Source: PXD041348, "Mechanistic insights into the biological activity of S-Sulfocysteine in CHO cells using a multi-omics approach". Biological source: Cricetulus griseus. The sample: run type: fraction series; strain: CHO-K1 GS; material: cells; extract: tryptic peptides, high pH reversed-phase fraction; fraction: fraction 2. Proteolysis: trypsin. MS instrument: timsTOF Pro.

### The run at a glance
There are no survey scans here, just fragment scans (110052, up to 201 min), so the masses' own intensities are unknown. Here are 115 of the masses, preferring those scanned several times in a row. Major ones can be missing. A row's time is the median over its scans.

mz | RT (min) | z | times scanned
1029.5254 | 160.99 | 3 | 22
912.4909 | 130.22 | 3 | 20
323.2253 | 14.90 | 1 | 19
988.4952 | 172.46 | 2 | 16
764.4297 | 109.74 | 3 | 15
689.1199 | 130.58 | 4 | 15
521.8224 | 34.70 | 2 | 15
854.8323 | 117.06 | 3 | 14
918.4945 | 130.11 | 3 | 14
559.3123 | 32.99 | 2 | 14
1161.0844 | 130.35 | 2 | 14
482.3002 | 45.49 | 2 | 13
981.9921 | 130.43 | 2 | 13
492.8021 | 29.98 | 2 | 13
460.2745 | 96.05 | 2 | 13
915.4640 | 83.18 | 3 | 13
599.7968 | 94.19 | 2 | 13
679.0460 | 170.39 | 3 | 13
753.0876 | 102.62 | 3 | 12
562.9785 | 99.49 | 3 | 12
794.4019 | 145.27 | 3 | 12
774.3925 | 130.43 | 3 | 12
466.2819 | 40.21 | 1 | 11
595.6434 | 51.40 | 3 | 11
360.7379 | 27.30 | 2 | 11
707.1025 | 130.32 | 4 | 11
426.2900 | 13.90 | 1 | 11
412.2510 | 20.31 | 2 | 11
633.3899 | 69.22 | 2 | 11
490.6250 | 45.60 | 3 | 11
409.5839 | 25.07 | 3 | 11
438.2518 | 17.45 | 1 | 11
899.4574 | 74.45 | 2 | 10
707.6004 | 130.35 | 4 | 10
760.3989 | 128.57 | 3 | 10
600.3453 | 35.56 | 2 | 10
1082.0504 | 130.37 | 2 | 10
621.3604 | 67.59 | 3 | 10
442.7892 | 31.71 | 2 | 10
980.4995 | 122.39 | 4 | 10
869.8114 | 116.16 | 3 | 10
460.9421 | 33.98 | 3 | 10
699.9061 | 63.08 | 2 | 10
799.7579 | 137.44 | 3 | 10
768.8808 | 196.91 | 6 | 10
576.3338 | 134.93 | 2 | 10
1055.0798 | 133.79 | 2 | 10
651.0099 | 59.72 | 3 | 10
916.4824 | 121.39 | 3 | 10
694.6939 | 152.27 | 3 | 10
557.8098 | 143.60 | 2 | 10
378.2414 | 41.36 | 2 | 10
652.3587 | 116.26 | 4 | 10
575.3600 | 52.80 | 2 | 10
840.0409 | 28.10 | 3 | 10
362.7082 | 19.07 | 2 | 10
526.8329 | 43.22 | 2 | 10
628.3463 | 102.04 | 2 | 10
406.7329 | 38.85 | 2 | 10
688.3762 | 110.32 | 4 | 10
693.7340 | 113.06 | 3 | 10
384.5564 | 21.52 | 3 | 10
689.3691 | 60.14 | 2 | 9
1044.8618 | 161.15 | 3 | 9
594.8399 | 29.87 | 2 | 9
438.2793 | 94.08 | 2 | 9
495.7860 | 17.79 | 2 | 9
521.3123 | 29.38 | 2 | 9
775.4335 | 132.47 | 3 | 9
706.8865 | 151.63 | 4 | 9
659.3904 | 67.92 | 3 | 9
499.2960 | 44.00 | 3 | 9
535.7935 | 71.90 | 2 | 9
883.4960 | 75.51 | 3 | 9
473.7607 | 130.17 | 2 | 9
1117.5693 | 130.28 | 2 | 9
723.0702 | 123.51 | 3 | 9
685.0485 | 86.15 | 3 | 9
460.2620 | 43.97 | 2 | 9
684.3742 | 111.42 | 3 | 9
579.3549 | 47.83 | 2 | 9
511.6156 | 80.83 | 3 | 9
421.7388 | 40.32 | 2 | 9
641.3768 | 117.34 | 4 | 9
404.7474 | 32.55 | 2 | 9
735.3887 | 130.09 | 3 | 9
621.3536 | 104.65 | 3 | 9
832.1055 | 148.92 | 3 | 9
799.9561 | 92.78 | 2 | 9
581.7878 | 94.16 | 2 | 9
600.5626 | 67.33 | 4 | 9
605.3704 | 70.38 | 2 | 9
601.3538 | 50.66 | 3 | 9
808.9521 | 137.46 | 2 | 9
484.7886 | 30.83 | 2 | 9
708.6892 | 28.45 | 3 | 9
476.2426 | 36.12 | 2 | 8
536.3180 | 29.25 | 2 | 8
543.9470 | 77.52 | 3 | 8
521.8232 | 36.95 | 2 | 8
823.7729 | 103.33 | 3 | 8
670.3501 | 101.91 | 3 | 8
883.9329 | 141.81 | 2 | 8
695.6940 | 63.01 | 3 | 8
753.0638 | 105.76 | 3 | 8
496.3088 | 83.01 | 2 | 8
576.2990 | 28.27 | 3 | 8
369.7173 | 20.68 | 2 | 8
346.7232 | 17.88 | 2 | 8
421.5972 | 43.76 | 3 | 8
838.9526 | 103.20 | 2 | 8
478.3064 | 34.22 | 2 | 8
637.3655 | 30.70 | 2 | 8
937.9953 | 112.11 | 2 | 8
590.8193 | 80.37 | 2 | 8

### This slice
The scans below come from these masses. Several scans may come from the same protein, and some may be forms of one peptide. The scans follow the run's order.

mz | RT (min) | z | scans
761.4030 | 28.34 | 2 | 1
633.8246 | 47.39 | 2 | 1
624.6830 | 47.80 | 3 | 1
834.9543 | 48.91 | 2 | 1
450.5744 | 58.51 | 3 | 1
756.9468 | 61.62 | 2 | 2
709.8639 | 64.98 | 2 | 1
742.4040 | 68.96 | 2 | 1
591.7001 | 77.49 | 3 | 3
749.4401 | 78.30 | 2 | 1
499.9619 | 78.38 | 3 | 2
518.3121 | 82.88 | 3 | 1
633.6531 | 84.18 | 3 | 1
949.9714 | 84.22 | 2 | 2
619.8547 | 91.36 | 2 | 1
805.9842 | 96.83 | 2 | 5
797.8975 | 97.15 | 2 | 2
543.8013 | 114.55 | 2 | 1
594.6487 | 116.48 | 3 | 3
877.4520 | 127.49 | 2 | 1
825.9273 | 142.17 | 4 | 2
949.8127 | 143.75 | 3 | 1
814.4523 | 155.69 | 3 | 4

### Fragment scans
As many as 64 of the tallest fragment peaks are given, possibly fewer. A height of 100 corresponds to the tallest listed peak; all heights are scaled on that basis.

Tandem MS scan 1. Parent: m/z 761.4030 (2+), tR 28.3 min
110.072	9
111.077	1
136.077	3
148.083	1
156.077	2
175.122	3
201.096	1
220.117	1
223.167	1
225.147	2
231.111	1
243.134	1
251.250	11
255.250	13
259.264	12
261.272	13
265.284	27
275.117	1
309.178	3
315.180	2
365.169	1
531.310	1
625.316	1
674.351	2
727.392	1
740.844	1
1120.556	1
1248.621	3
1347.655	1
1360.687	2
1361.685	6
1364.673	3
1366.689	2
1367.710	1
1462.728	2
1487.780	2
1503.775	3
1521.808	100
Peptide call: (+304.21)-TSYAQHQQVR [90%]
Ions assigned:
imm(H): 110.07
imm(H)+i: 111.08
imm(Y): 136.08
y1: 175.12
b9^2: 674.35
b4: 727.39
b7: 1120.56
b8: 1248.62
p: 1521.81

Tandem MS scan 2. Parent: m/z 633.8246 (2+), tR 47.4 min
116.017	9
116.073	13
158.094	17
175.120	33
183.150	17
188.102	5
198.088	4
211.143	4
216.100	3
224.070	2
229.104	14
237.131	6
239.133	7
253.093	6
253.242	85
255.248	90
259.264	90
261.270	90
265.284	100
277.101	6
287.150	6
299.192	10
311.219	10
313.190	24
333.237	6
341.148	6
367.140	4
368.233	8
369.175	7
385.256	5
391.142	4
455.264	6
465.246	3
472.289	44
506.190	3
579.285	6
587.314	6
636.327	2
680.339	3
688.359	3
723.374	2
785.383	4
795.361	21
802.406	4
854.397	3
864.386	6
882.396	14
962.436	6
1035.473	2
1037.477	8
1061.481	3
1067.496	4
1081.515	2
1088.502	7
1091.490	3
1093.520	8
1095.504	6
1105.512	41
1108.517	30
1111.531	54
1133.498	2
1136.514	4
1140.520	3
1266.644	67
Peptide call: (+304.21)-C(+57.02)NTDSPLR [99%]
Ions assigned:
y1-17: 158.09
y1: 175.12
y3-17: 368.23
y3: 385.26
y4-17: 455.26
b1: 465.25
y4: 472.29
b2: 579.29
y5: 587.31
b3: 680.34
y6: 688.36
y7-17: 785.38
b4: 795.36
y7: 802.41
a5: 854.40
b5-18: 864.39
b5: 882.40
p: 1266.64

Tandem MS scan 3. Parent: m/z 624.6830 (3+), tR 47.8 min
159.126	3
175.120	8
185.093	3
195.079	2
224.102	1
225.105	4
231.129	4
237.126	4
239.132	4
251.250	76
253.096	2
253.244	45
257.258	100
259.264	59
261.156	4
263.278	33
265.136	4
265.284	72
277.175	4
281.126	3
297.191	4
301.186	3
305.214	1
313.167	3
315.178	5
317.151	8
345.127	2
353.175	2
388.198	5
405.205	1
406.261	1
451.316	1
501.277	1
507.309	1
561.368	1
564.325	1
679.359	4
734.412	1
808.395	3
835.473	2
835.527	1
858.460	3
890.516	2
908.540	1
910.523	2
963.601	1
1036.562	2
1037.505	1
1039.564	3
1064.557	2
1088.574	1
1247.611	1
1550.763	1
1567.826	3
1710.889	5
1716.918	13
Peptide call: (+304.21)-TTGDETGAK(+304.21)VER [90%]
Ions assigned:
y1: 175.12
whole tag: 305.21
b1: 406.26
b2: 507.31
b3: 564.33
b4: 679.36
b5: 808.40
y4: 835.53
y6: 963.60
b8: 1037.51

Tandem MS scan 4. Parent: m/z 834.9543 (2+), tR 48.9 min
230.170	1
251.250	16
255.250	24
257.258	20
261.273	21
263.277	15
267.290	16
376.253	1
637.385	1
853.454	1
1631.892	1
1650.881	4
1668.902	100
Peptide call: (+304.21)-AGPSAQSEGEK(+304.21) [90%]
Ions assigned:
b1: 376.25
y3: 637.39
y5: 853.45
p: 1668.90

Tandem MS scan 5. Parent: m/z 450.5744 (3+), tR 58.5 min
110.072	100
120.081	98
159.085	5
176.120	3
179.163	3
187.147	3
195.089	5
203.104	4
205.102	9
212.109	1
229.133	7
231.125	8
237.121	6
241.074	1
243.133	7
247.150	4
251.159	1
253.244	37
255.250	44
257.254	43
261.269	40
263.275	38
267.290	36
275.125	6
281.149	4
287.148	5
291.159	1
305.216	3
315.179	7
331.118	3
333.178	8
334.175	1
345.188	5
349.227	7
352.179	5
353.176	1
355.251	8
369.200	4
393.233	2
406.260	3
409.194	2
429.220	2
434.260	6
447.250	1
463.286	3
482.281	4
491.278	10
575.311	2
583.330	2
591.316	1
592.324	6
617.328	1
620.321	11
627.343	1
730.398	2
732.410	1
Peptide call: (+304.21)-EGEFTLHGR [95%]
Ions assigned:
imm(H): 110.07
imm(F): 120.08
internal-HG: 195.09
whole tag: 305.22
y3: 369.20
a1: 406.26
b1: 434.26
a2: 463.29
y4: 482.28
b2: 491.28
y5: 583.33
a3: 592.32
b3: 620.32
y6: 730.40

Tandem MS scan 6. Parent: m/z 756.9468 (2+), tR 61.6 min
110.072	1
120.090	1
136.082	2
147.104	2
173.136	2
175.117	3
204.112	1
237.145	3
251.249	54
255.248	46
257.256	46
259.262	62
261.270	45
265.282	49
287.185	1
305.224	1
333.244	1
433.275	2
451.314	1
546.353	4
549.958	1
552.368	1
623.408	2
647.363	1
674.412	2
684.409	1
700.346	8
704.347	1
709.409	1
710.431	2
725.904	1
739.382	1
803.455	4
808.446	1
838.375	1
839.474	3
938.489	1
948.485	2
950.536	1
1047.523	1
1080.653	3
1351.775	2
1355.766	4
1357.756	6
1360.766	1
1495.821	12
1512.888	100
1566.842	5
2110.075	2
Peptide call: (+304.21)-QLQESATK(+304.21) [90%]
Ions assigned:
b1: 433.28
y1: 451.31
b2: 546.35
y2: 552.37
y3: 623.41
b3: 674.41
y4: 710.43
b4: 803.46
y5: 839.47
p: 1512.89

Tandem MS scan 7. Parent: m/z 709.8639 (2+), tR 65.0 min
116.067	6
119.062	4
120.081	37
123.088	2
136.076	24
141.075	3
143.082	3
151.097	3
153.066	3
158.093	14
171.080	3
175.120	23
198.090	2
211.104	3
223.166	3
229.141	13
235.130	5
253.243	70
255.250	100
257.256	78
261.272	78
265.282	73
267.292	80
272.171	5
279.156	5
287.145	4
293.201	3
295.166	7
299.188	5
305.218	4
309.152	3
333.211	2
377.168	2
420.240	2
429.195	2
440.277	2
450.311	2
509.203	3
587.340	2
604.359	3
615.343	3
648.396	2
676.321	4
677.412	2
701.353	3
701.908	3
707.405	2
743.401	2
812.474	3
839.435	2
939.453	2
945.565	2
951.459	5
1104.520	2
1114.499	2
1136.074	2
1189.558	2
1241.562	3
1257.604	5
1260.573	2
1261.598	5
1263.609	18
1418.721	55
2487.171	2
Peptide call: (+304.21)-YFQSTSEPR [98%]
Ions assigned:
imm(F): 120.08
imm(Y): 136.08
y1-17: 158.09
y1: 175.12
y2: 272.17
a1: 440.28
a2: 587.34
b2: 615.34
y6: 676.32
p-17^2: 701.35
b3: 743.40
y8: 951.46
p: 1418.72

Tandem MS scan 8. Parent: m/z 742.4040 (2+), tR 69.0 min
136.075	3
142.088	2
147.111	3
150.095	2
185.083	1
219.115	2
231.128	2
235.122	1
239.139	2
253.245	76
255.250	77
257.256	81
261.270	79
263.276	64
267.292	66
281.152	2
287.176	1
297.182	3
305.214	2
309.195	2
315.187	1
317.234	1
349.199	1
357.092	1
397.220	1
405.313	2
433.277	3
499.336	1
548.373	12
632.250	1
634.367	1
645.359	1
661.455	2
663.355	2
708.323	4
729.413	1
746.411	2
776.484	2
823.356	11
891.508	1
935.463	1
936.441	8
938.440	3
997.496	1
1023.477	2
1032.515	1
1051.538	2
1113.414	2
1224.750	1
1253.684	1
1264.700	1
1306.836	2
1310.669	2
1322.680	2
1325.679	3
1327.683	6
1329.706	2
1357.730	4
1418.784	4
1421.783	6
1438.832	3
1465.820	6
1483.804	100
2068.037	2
Peptide call: (+304.21)-QC(+57.02)DDLPK(+304.21) [90%]
Ions assigned:
whole tag: 305.21
b1: 433.28
y2: 548.37
y3: 661.46
b3: 708.32
y4: 776.48
b4: 823.36
y5: 891.51
b5: 936.44
y6: 1051.54
p: 1483.80

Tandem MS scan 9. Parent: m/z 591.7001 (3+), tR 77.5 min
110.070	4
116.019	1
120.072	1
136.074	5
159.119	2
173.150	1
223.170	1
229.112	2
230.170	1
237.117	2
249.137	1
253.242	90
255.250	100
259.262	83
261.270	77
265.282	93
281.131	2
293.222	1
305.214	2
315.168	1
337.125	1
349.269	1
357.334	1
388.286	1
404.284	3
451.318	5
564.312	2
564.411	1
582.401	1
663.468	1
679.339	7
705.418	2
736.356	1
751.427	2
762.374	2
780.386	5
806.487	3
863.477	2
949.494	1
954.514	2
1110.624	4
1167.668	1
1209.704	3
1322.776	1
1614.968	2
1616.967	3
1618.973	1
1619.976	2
Peptide call: (+304.21)-K(+304.21)EEDVLK(+304.21) [60%] / (+304.21)-K(+304.21)DEEVLK(+304.21) [30%]
More than one sequence is compatible with the scan.
Ions assigned (top candidate):
whole tag: 305.21
y1: 451.32
y3: 663.47
b4: 1110.62
b5: 1209.70
b6: 1322.78

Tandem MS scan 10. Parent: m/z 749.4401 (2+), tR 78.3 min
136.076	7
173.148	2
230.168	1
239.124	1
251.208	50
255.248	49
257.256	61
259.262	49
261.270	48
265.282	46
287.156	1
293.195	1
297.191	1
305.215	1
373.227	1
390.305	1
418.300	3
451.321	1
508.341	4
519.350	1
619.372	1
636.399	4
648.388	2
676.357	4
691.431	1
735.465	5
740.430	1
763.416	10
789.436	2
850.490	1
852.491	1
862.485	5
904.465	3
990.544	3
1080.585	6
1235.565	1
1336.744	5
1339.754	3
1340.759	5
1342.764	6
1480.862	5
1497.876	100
Peptide call: (+304.21)-ITEDVQGK(+304.21) [90%]
Ions assigned:
whole tag: 305.22
a1: 390.31
b1: 418.30
y1: 451.32
y2: 508.34
b2: 519.35
y3-17: 619.37
y3: 636.40
b3: 648.39
y4: 735.47
p-18^2: 740.43
b4: 763.42
y5: 850.49
b5: 862.49
b6: 990.54
y7: 1080.59
p: 1497.88

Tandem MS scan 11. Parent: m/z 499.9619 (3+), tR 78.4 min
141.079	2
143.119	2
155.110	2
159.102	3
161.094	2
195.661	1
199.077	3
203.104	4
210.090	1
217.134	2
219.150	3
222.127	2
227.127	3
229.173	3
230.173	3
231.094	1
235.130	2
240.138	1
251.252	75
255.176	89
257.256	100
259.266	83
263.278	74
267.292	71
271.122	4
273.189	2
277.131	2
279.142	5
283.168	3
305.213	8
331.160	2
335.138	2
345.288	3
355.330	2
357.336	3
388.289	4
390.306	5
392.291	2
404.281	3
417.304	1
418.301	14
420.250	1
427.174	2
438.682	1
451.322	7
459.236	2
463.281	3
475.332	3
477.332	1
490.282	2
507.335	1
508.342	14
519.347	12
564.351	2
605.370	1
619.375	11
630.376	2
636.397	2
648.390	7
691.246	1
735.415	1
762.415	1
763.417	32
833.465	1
Same neutral mass as scan 10, in a different charge state and at about the same time. Shared peaks include scan 10's b1, b2, b3, b4, y1, y2 and y3.
Peptide call: (+304.21)-ITEDVQGK(+304.21) [99%]
Ions assigned:
whole tag: 305.21
a1: 390.31
b1: 418.30
y1: 451.32
y2: 508.34
b2: 519.35
y3-17: 619.38
b3-18: 630.38
y3: 636.40
b3: 648.39
b4: 763.42
y5-17: 833.47

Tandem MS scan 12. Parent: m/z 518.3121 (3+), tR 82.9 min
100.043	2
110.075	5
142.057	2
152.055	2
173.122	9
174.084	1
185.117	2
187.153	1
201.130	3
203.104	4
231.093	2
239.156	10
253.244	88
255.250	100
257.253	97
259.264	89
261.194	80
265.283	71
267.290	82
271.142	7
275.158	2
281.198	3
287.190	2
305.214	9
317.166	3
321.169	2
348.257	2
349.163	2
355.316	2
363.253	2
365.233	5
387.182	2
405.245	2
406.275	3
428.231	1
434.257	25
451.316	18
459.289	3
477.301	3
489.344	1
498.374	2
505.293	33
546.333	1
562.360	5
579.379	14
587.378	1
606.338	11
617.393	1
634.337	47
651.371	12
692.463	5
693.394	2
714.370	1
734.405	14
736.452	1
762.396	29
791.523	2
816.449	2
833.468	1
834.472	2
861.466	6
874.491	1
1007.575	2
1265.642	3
Peptide call: (+304.21)-EAEQVLQK(+304.21) [99%]
Ions assigned:
whole tag: 305.21
b1: 434.26
y1: 451.32
a2: 477.30
b2: 505.29
y2: 579.38
a3: 606.34
b3: 634.34
y3: 692.46
a4: 734.41
b4: 762.40
a5: 833.47
b5: 861.47

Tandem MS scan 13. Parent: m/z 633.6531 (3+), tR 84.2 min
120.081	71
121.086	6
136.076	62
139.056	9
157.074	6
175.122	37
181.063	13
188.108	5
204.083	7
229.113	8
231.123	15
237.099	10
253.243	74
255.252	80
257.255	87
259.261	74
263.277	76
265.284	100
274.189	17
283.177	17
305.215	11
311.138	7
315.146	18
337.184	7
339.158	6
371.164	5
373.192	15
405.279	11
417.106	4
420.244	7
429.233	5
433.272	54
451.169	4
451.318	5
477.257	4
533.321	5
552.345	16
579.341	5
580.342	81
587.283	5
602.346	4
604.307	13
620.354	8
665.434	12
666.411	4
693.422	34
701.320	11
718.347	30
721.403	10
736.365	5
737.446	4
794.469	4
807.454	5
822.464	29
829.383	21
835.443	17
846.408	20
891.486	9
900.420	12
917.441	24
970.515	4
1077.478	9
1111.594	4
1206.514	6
Peptide call: (+304.21)-QFLEC(+57.02)AQNQSDVR [99%]
Ions assigned:
imm(F): 120.08
imm(F)+i: 121.09
y1: 175.12
y2: 274.19
whole tag: 305.22
a1: 405.28
b1: 433.27
a2: 552.35
b2: 580.34
y5-17: 587.28
y5: 604.31
a3: 665.43
b3: 693.42
y6-17: 701.32
y6: 718.35
a4: 794.47
b4: 822.46
y7-17: 829.38
y7: 846.41
y8-17: 900.42
y8: 917.44
y9: 1077.48
y10: 1206.51
Apparently also in the isolation window: (+304.21)-DISTNYYASQK(+304.21) (3+), giving y1 451.32, b3 620.35, y3 666.41, b4 721.40, y4 737.45, b5 835.44

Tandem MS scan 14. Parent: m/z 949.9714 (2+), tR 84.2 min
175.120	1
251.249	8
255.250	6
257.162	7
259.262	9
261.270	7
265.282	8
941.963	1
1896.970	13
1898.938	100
Peptide call: (+304.21)-QFLEC(+57.02)AQNQSDVR [60%] / something else [40%]
Ions assigned:
y1: 175.12
y2-17: 257.16
p: 1898.94

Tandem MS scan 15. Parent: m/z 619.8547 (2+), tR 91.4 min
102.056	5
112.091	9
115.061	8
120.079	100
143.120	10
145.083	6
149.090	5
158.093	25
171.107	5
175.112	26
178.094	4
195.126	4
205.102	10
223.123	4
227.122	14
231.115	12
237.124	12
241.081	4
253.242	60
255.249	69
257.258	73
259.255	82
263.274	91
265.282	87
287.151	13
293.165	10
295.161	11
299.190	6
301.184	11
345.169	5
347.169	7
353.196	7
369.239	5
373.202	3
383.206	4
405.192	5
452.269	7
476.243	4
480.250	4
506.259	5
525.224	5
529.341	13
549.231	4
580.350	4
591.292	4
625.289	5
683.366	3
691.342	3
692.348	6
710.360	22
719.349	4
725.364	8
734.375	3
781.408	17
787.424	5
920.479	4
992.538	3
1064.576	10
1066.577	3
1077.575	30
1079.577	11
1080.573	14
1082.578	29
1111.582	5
Peptide call: (+304.21)-FEEAVIAR [95%]
Ions assigned:
imm(F): 120.08
y1-17: 158.09
y5: 529.34
b3-18: 692.35
b3: 710.36
b4: 781.41
y7: 787.42
b7: 1064.58

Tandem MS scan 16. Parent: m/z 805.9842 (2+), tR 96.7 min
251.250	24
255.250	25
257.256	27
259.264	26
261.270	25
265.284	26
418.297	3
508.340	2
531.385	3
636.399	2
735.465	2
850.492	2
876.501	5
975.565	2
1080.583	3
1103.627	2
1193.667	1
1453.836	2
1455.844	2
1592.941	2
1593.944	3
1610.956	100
Compared with scan 10, this peptide measures about 113.09 Da heavier. The peaks in common include scan 10's b1, y2, y3, y4, y5 and y7. Moved by the same mass: that scan's b4 to 876.50 (b5 here), b5 to 975.57 (b6 here), b6 to 1103.63 (b7 here).
Peptide call: (+304.21)-LITEDVQGK(+304.21) [90%]
Ions assigned:
b1: 418.30
y2: 508.34
b2: 531.39
y3: 636.40
y4: 735.47
y5: 850.49
b5: 876.50
b6: 975.57
y7: 1080.58
b7: 1103.63
y8: 1193.67
p: 1610.96

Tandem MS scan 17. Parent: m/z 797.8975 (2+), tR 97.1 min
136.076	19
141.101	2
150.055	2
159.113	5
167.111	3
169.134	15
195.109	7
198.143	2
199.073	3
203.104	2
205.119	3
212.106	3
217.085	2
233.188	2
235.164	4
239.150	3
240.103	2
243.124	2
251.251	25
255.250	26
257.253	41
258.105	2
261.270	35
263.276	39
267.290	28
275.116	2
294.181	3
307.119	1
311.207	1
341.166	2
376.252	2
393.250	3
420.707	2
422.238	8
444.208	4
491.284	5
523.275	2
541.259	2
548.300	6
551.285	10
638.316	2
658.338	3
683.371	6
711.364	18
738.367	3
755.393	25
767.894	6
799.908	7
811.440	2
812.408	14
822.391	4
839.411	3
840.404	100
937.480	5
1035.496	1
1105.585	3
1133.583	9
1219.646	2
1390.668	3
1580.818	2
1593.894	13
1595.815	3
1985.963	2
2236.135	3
Peptide call: (+304.21)-ADGYEPPVQESV [99%]
Ions assigned:
imm(Y): 136.08
y2: 205.12
internal-PPV: 294.18
b1: 376.25
internal-PPVQ: 422.24
y4-18: 444.21
b2: 491.28
internal-PVQES: 541.26
b3: 548.30
internal-PPVQE: 551.29
internal-PPVQES: 638.32
y6: 658.34
a4: 683.37
b4: 711.36
y7-17: 738.37
y7: 755.39
a5: 812.41
b5-18: 822.39
b5: 840.40
a8: 1105.59
b8: 1133.58
b10: 1390.67

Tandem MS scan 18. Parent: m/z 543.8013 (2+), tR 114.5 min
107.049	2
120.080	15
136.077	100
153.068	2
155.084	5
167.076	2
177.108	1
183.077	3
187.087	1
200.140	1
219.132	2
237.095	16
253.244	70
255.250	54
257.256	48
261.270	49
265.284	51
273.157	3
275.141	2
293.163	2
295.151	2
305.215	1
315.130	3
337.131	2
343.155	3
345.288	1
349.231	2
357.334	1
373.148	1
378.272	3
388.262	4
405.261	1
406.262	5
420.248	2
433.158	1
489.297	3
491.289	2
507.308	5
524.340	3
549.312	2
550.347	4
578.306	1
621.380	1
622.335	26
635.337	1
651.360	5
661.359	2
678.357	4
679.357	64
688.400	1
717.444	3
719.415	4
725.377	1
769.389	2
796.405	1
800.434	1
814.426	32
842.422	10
Peptide call: (+304.21)-TTDGYLL [90%]
Ions assigned:
imm(Y): 136.08
whole tag: 305.22
b1: 406.26
b2-18: 489.30
b2: 507.31
b3: 622.34
a4: 651.36
b4: 679.36
a5: 814.43
b5: 842.42

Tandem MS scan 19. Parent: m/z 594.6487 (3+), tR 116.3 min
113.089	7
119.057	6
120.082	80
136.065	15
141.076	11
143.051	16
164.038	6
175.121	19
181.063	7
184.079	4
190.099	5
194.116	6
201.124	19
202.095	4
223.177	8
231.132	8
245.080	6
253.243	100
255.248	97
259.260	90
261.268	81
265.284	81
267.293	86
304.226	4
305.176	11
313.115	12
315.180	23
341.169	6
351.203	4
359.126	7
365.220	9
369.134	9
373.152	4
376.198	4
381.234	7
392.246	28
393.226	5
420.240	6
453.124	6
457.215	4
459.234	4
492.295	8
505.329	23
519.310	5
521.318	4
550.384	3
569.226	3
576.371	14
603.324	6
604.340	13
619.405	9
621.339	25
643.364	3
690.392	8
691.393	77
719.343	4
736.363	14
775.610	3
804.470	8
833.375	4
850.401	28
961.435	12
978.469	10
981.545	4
Peptide call: (+304.21)-SLADLQNDEVAFR [99%]
Ions assigned:
imm(F): 120.08
y1: 175.12
y3-17: 376.20
b1: 392.25
y3: 393.23
y4: 492.30
b2: 505.33
b3: 576.37
y5-18: 603.32
y5: 621.34
b4: 691.39
y6-17: 719.34
y6: 736.36
b5: 804.47
y7-17: 833.38
y7: 850.40
y8-17: 961.44
y8: 978.47

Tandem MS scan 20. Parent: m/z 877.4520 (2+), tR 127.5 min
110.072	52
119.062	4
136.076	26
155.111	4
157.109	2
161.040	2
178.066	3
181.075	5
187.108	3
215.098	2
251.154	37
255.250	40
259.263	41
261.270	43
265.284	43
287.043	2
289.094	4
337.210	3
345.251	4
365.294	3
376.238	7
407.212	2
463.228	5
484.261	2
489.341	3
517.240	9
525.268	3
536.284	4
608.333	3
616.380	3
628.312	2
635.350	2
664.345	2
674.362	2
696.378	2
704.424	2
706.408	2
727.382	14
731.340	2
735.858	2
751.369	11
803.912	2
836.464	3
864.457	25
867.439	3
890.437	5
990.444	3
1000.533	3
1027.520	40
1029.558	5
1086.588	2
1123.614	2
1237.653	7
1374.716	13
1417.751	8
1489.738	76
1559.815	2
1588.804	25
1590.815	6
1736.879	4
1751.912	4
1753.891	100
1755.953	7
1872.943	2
Peptide call: (+304.21)-AC(+57.02)QSIYPLHDVF [99%]
Ions assigned:
imm(H): 110.07
imm(Y): 136.08
internal-C(+57.02)Q: 289.09
internal-PLHD: 463.23
y4: 517.24
b2: 536.28
b3: 664.35
y6: 727.38
b4: 751.37
a5: 836.46
b5: 864.46
y7: 890.44
b6: 1027.52
b8: 1237.65
b9: 1374.72
b10: 1489.74
b11: 1588.80
p: 1753.89

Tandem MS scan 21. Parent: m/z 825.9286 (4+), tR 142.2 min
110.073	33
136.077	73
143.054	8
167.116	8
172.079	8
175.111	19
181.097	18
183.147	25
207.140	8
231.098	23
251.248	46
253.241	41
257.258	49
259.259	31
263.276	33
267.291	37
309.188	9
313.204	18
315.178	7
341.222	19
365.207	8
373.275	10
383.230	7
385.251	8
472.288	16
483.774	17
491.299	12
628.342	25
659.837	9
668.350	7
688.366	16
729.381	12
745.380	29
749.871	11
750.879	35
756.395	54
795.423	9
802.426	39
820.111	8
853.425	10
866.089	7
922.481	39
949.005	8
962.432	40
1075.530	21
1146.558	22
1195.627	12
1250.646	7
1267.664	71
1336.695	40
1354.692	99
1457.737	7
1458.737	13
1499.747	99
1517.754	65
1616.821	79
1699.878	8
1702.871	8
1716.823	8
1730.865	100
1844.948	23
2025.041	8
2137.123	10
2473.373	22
Relative to scan 2, the neutral mass is about 2034.05 Da heavier. Recurring here: that scan's y3, y4 and y6.
Peptide call: (+304.21)-ADHQPLTEASYVNLPTIALC(+57.02)NTDSPLR [99%]
Ions assigned:
imm(H): 110.07
imm(Y): 136.08
internal-TE: 231.10
internal-PTIA: 383.23
y3: 385.25
y4: 472.29
b6^2: 483.77
b3: 628.34
y6: 688.37
y13^2: 729.38
b11-17^2: 750.88
b4: 756.40
b14^2: 922.48
y8: 962.43
y9: 1075.53
y10: 1146.56
b9-17: 1250.65
b9: 1267.66
b10-18: 1336.70
b10: 1354.69
y13: 1457.74
b24^2: 1458.74
b11-18: 1499.75
b11: 1517.75
b12: 1616.82
a13: 1702.87
b13: 1730.87
b16-17: 2025.04
b17-18: 2137.12

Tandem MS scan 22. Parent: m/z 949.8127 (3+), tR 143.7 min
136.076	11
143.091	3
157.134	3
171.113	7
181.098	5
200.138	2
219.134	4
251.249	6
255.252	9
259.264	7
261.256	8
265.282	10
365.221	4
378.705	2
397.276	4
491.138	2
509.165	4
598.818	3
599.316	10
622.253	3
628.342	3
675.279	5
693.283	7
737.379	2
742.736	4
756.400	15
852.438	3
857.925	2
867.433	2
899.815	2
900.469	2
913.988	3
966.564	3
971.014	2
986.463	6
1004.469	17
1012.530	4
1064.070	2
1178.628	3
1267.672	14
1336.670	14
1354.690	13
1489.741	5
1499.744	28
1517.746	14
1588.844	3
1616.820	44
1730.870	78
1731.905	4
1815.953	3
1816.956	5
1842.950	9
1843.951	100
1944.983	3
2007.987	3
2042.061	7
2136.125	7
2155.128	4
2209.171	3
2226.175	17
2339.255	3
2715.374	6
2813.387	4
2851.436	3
Against scan 21, the neutral mass is about 453.27 Da lighter. The peaks in common include that scan's b3, b4, b9, b10, b11, b12 and b13. Moved by the same mass: scan 21's y8 to 509.17 (y4 here), y9 to 622.25 (y5 here), y10 to 693.28 (y6 here), y13 to 1004.47 (y9 here).
Peptide call: (+304.21)-ADHQPLTEASYVNLPTIALC(+57.02)NTD [99%]
Ions assigned:
imm(Y): 136.08
b4^2: 378.71
y4: 509.17
b8^2: 598.82
y5: 622.25
b3: 628.34
y6-18: 675.28
y6: 693.28
b4: 756.40
b15^2: 971.01
y9-18: 986.46
y9: 1004.47
b16-18^2: 1012.53
b8-18: 1178.63
b9: 1267.67
b10-18: 1336.67
b10: 1354.69
b11-18: 1499.74
b11: 1517.75
b12: 1616.82
b13: 1730.87
a14: 1815.95
a14+i: 1816.96
b14: 1843.95
b16: 2042.06
b17: 2155.13
b18-17: 2209.17
b18: 2226.18
b19: 2339.26

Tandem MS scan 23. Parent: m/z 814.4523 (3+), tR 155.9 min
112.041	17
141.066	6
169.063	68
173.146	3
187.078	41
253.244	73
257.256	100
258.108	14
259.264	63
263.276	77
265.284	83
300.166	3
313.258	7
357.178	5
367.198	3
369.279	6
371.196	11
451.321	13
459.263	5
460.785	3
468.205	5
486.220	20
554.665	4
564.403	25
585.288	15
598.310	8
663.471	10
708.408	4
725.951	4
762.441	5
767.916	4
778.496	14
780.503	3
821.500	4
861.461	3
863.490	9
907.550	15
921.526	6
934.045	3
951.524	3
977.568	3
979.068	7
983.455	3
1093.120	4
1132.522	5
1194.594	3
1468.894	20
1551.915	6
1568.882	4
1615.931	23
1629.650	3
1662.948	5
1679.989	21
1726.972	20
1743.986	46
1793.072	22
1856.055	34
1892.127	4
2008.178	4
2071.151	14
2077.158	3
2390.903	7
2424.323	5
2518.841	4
Peptide call: (+42.01)-SGALDVLQM(+15.99)K(+304.21)EEDVLK(+304.21) [99%]
Ions assigned:
b2-18: 169.06
b3: 258.11
internal-GALD: 357.18
b4: 371.20
y1: 451.32
b5-18: 468.21
b5: 486.22
y2: 564.40
b6: 585.29
y3: 663.47
internal-QM(+15.99)K(+304.21): 708.41
y7-18^2: 725.95
b11^2: 767.92
y4: 778.50
y9-18^2: 863.49
y5: 907.55
y7: 1468.89
y8: 1615.93
y9-64: 1679.99
y9-17: 1726.97
y9: 1743.99
y10-64: 1793.07
y11-64: 1892.13
y12: 2071.15

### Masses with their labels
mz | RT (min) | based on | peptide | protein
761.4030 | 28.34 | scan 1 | (+304.21)-TSYAQHQQVR | RPS3A
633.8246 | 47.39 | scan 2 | (+304.21)-C(+57.02)NTDSPLR | Rpsa
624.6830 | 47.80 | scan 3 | (+304.21)-TTGDETGAK(+304.21)VER | RPS3A
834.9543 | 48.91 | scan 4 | (+304.21)-AGPSAQSEGEK(+304.21) | HAUS augmin-like complex subunit 7 (A0A061HU63)
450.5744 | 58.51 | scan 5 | (+304.21)-EGEFTLHGR | Nsmce1
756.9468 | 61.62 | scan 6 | (+304.21)-QLQESATK(+304.21) | HAUS augmin-like complex subunit 7 (A0A061HU63)
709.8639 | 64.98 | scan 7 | (+304.21)-YFQSTSEPR | Nsmce1
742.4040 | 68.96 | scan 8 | (+304.21)-QC(+57.02)DDLPK(+304.21) | HAUS augmin-like complex subunit 7 (A0A061HU63)
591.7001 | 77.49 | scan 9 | (+304.21)-K(+304.21)EEDVLK(+304.21) (uncertain) | Rpsa, if the peptide is right
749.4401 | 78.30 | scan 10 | (+304.21)-ITEDVQGK(+304.21) | RPS3A
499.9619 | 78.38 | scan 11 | (+304.21)-ITEDVQGK(+304.21) | RPS3A
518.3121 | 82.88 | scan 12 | (+304.21)-EAEQVLQK(+304.21) | Nsmce1
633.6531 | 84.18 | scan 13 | (+304.21)-QFLEC(+57.02)AQNQSDVR | Coiled-coil-helix-coiled-coil-helix domain-containing protein 2 (G3I2L7)
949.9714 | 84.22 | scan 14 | (+304.21)-QFLEC(+57.02)AQNQSDVR (uncertain) | Coiled-coil-helix-coiled-coil-helix domain-containing protein 2 (G3I2L7), if the peptide is right
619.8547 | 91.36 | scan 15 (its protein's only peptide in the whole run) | (+304.21)-FEEAVIAR | Trappc5 (rests on one peptide)
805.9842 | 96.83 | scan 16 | (+304.21)-LITEDVQGK(+304.21) | RPS3A
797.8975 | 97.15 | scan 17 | (+304.21)-ADGYEPPVQESV | RPS3A
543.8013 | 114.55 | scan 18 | (+304.21)-TTDGYLL | RPS3A
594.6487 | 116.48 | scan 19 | (+304.21)-SLADLQNDEVAFR | RPS3A
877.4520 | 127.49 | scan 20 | (+304.21)-AC(+57.02)QSIYPLHDVF | RPS3A
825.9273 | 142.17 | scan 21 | (+304.21)-ADHQPLTEASYVNLPTIALC(+57.02)NTDSPLR | Rpsa
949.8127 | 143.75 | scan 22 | (+304.21)-ADHQPLTEASYVNLPTIALC(+57.02)NTD | Rpsa
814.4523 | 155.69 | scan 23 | (+42.01)-SGALDVLQM(+15.99)K(+304.21)EEDVLK(+304.21) | Rpsa

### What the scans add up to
- Scans 1, 3, 10, 11, 16, 17, 18, 19 and 20: 8 peptides of Small ribosomal subunit protein eS1 (RPS3A, A0A8C2MDS0). These scans cover residues 74-86, 90-98, 133-139, 157-166, 203-214 and 244-267 of its 267 residues.
- Scans 2, 21, 22 and 23: 4 peptides of Small ribosomal subunit protein uS2 (Rpsa, P38982). These scans cover residues 2-17 and 129-155 of its 295 residues. Scan 9 may belong here too.
- Scans 4, 6 and 8: 3 peptides of HAUS augmin-like complex subunit 7 (H671_xg20649, A0A061HU63). These scans cover residues 232-249 and 256-263 of its 401 residues.
- Scans 5, 7 and 12: 3 peptides of Non-structural maintenance of chromosomes element 1 homolog (Nsmce1, A0A8C2QKM7). These scans cover residues 158-165, 176-184 and 232-240 of its 279 residues.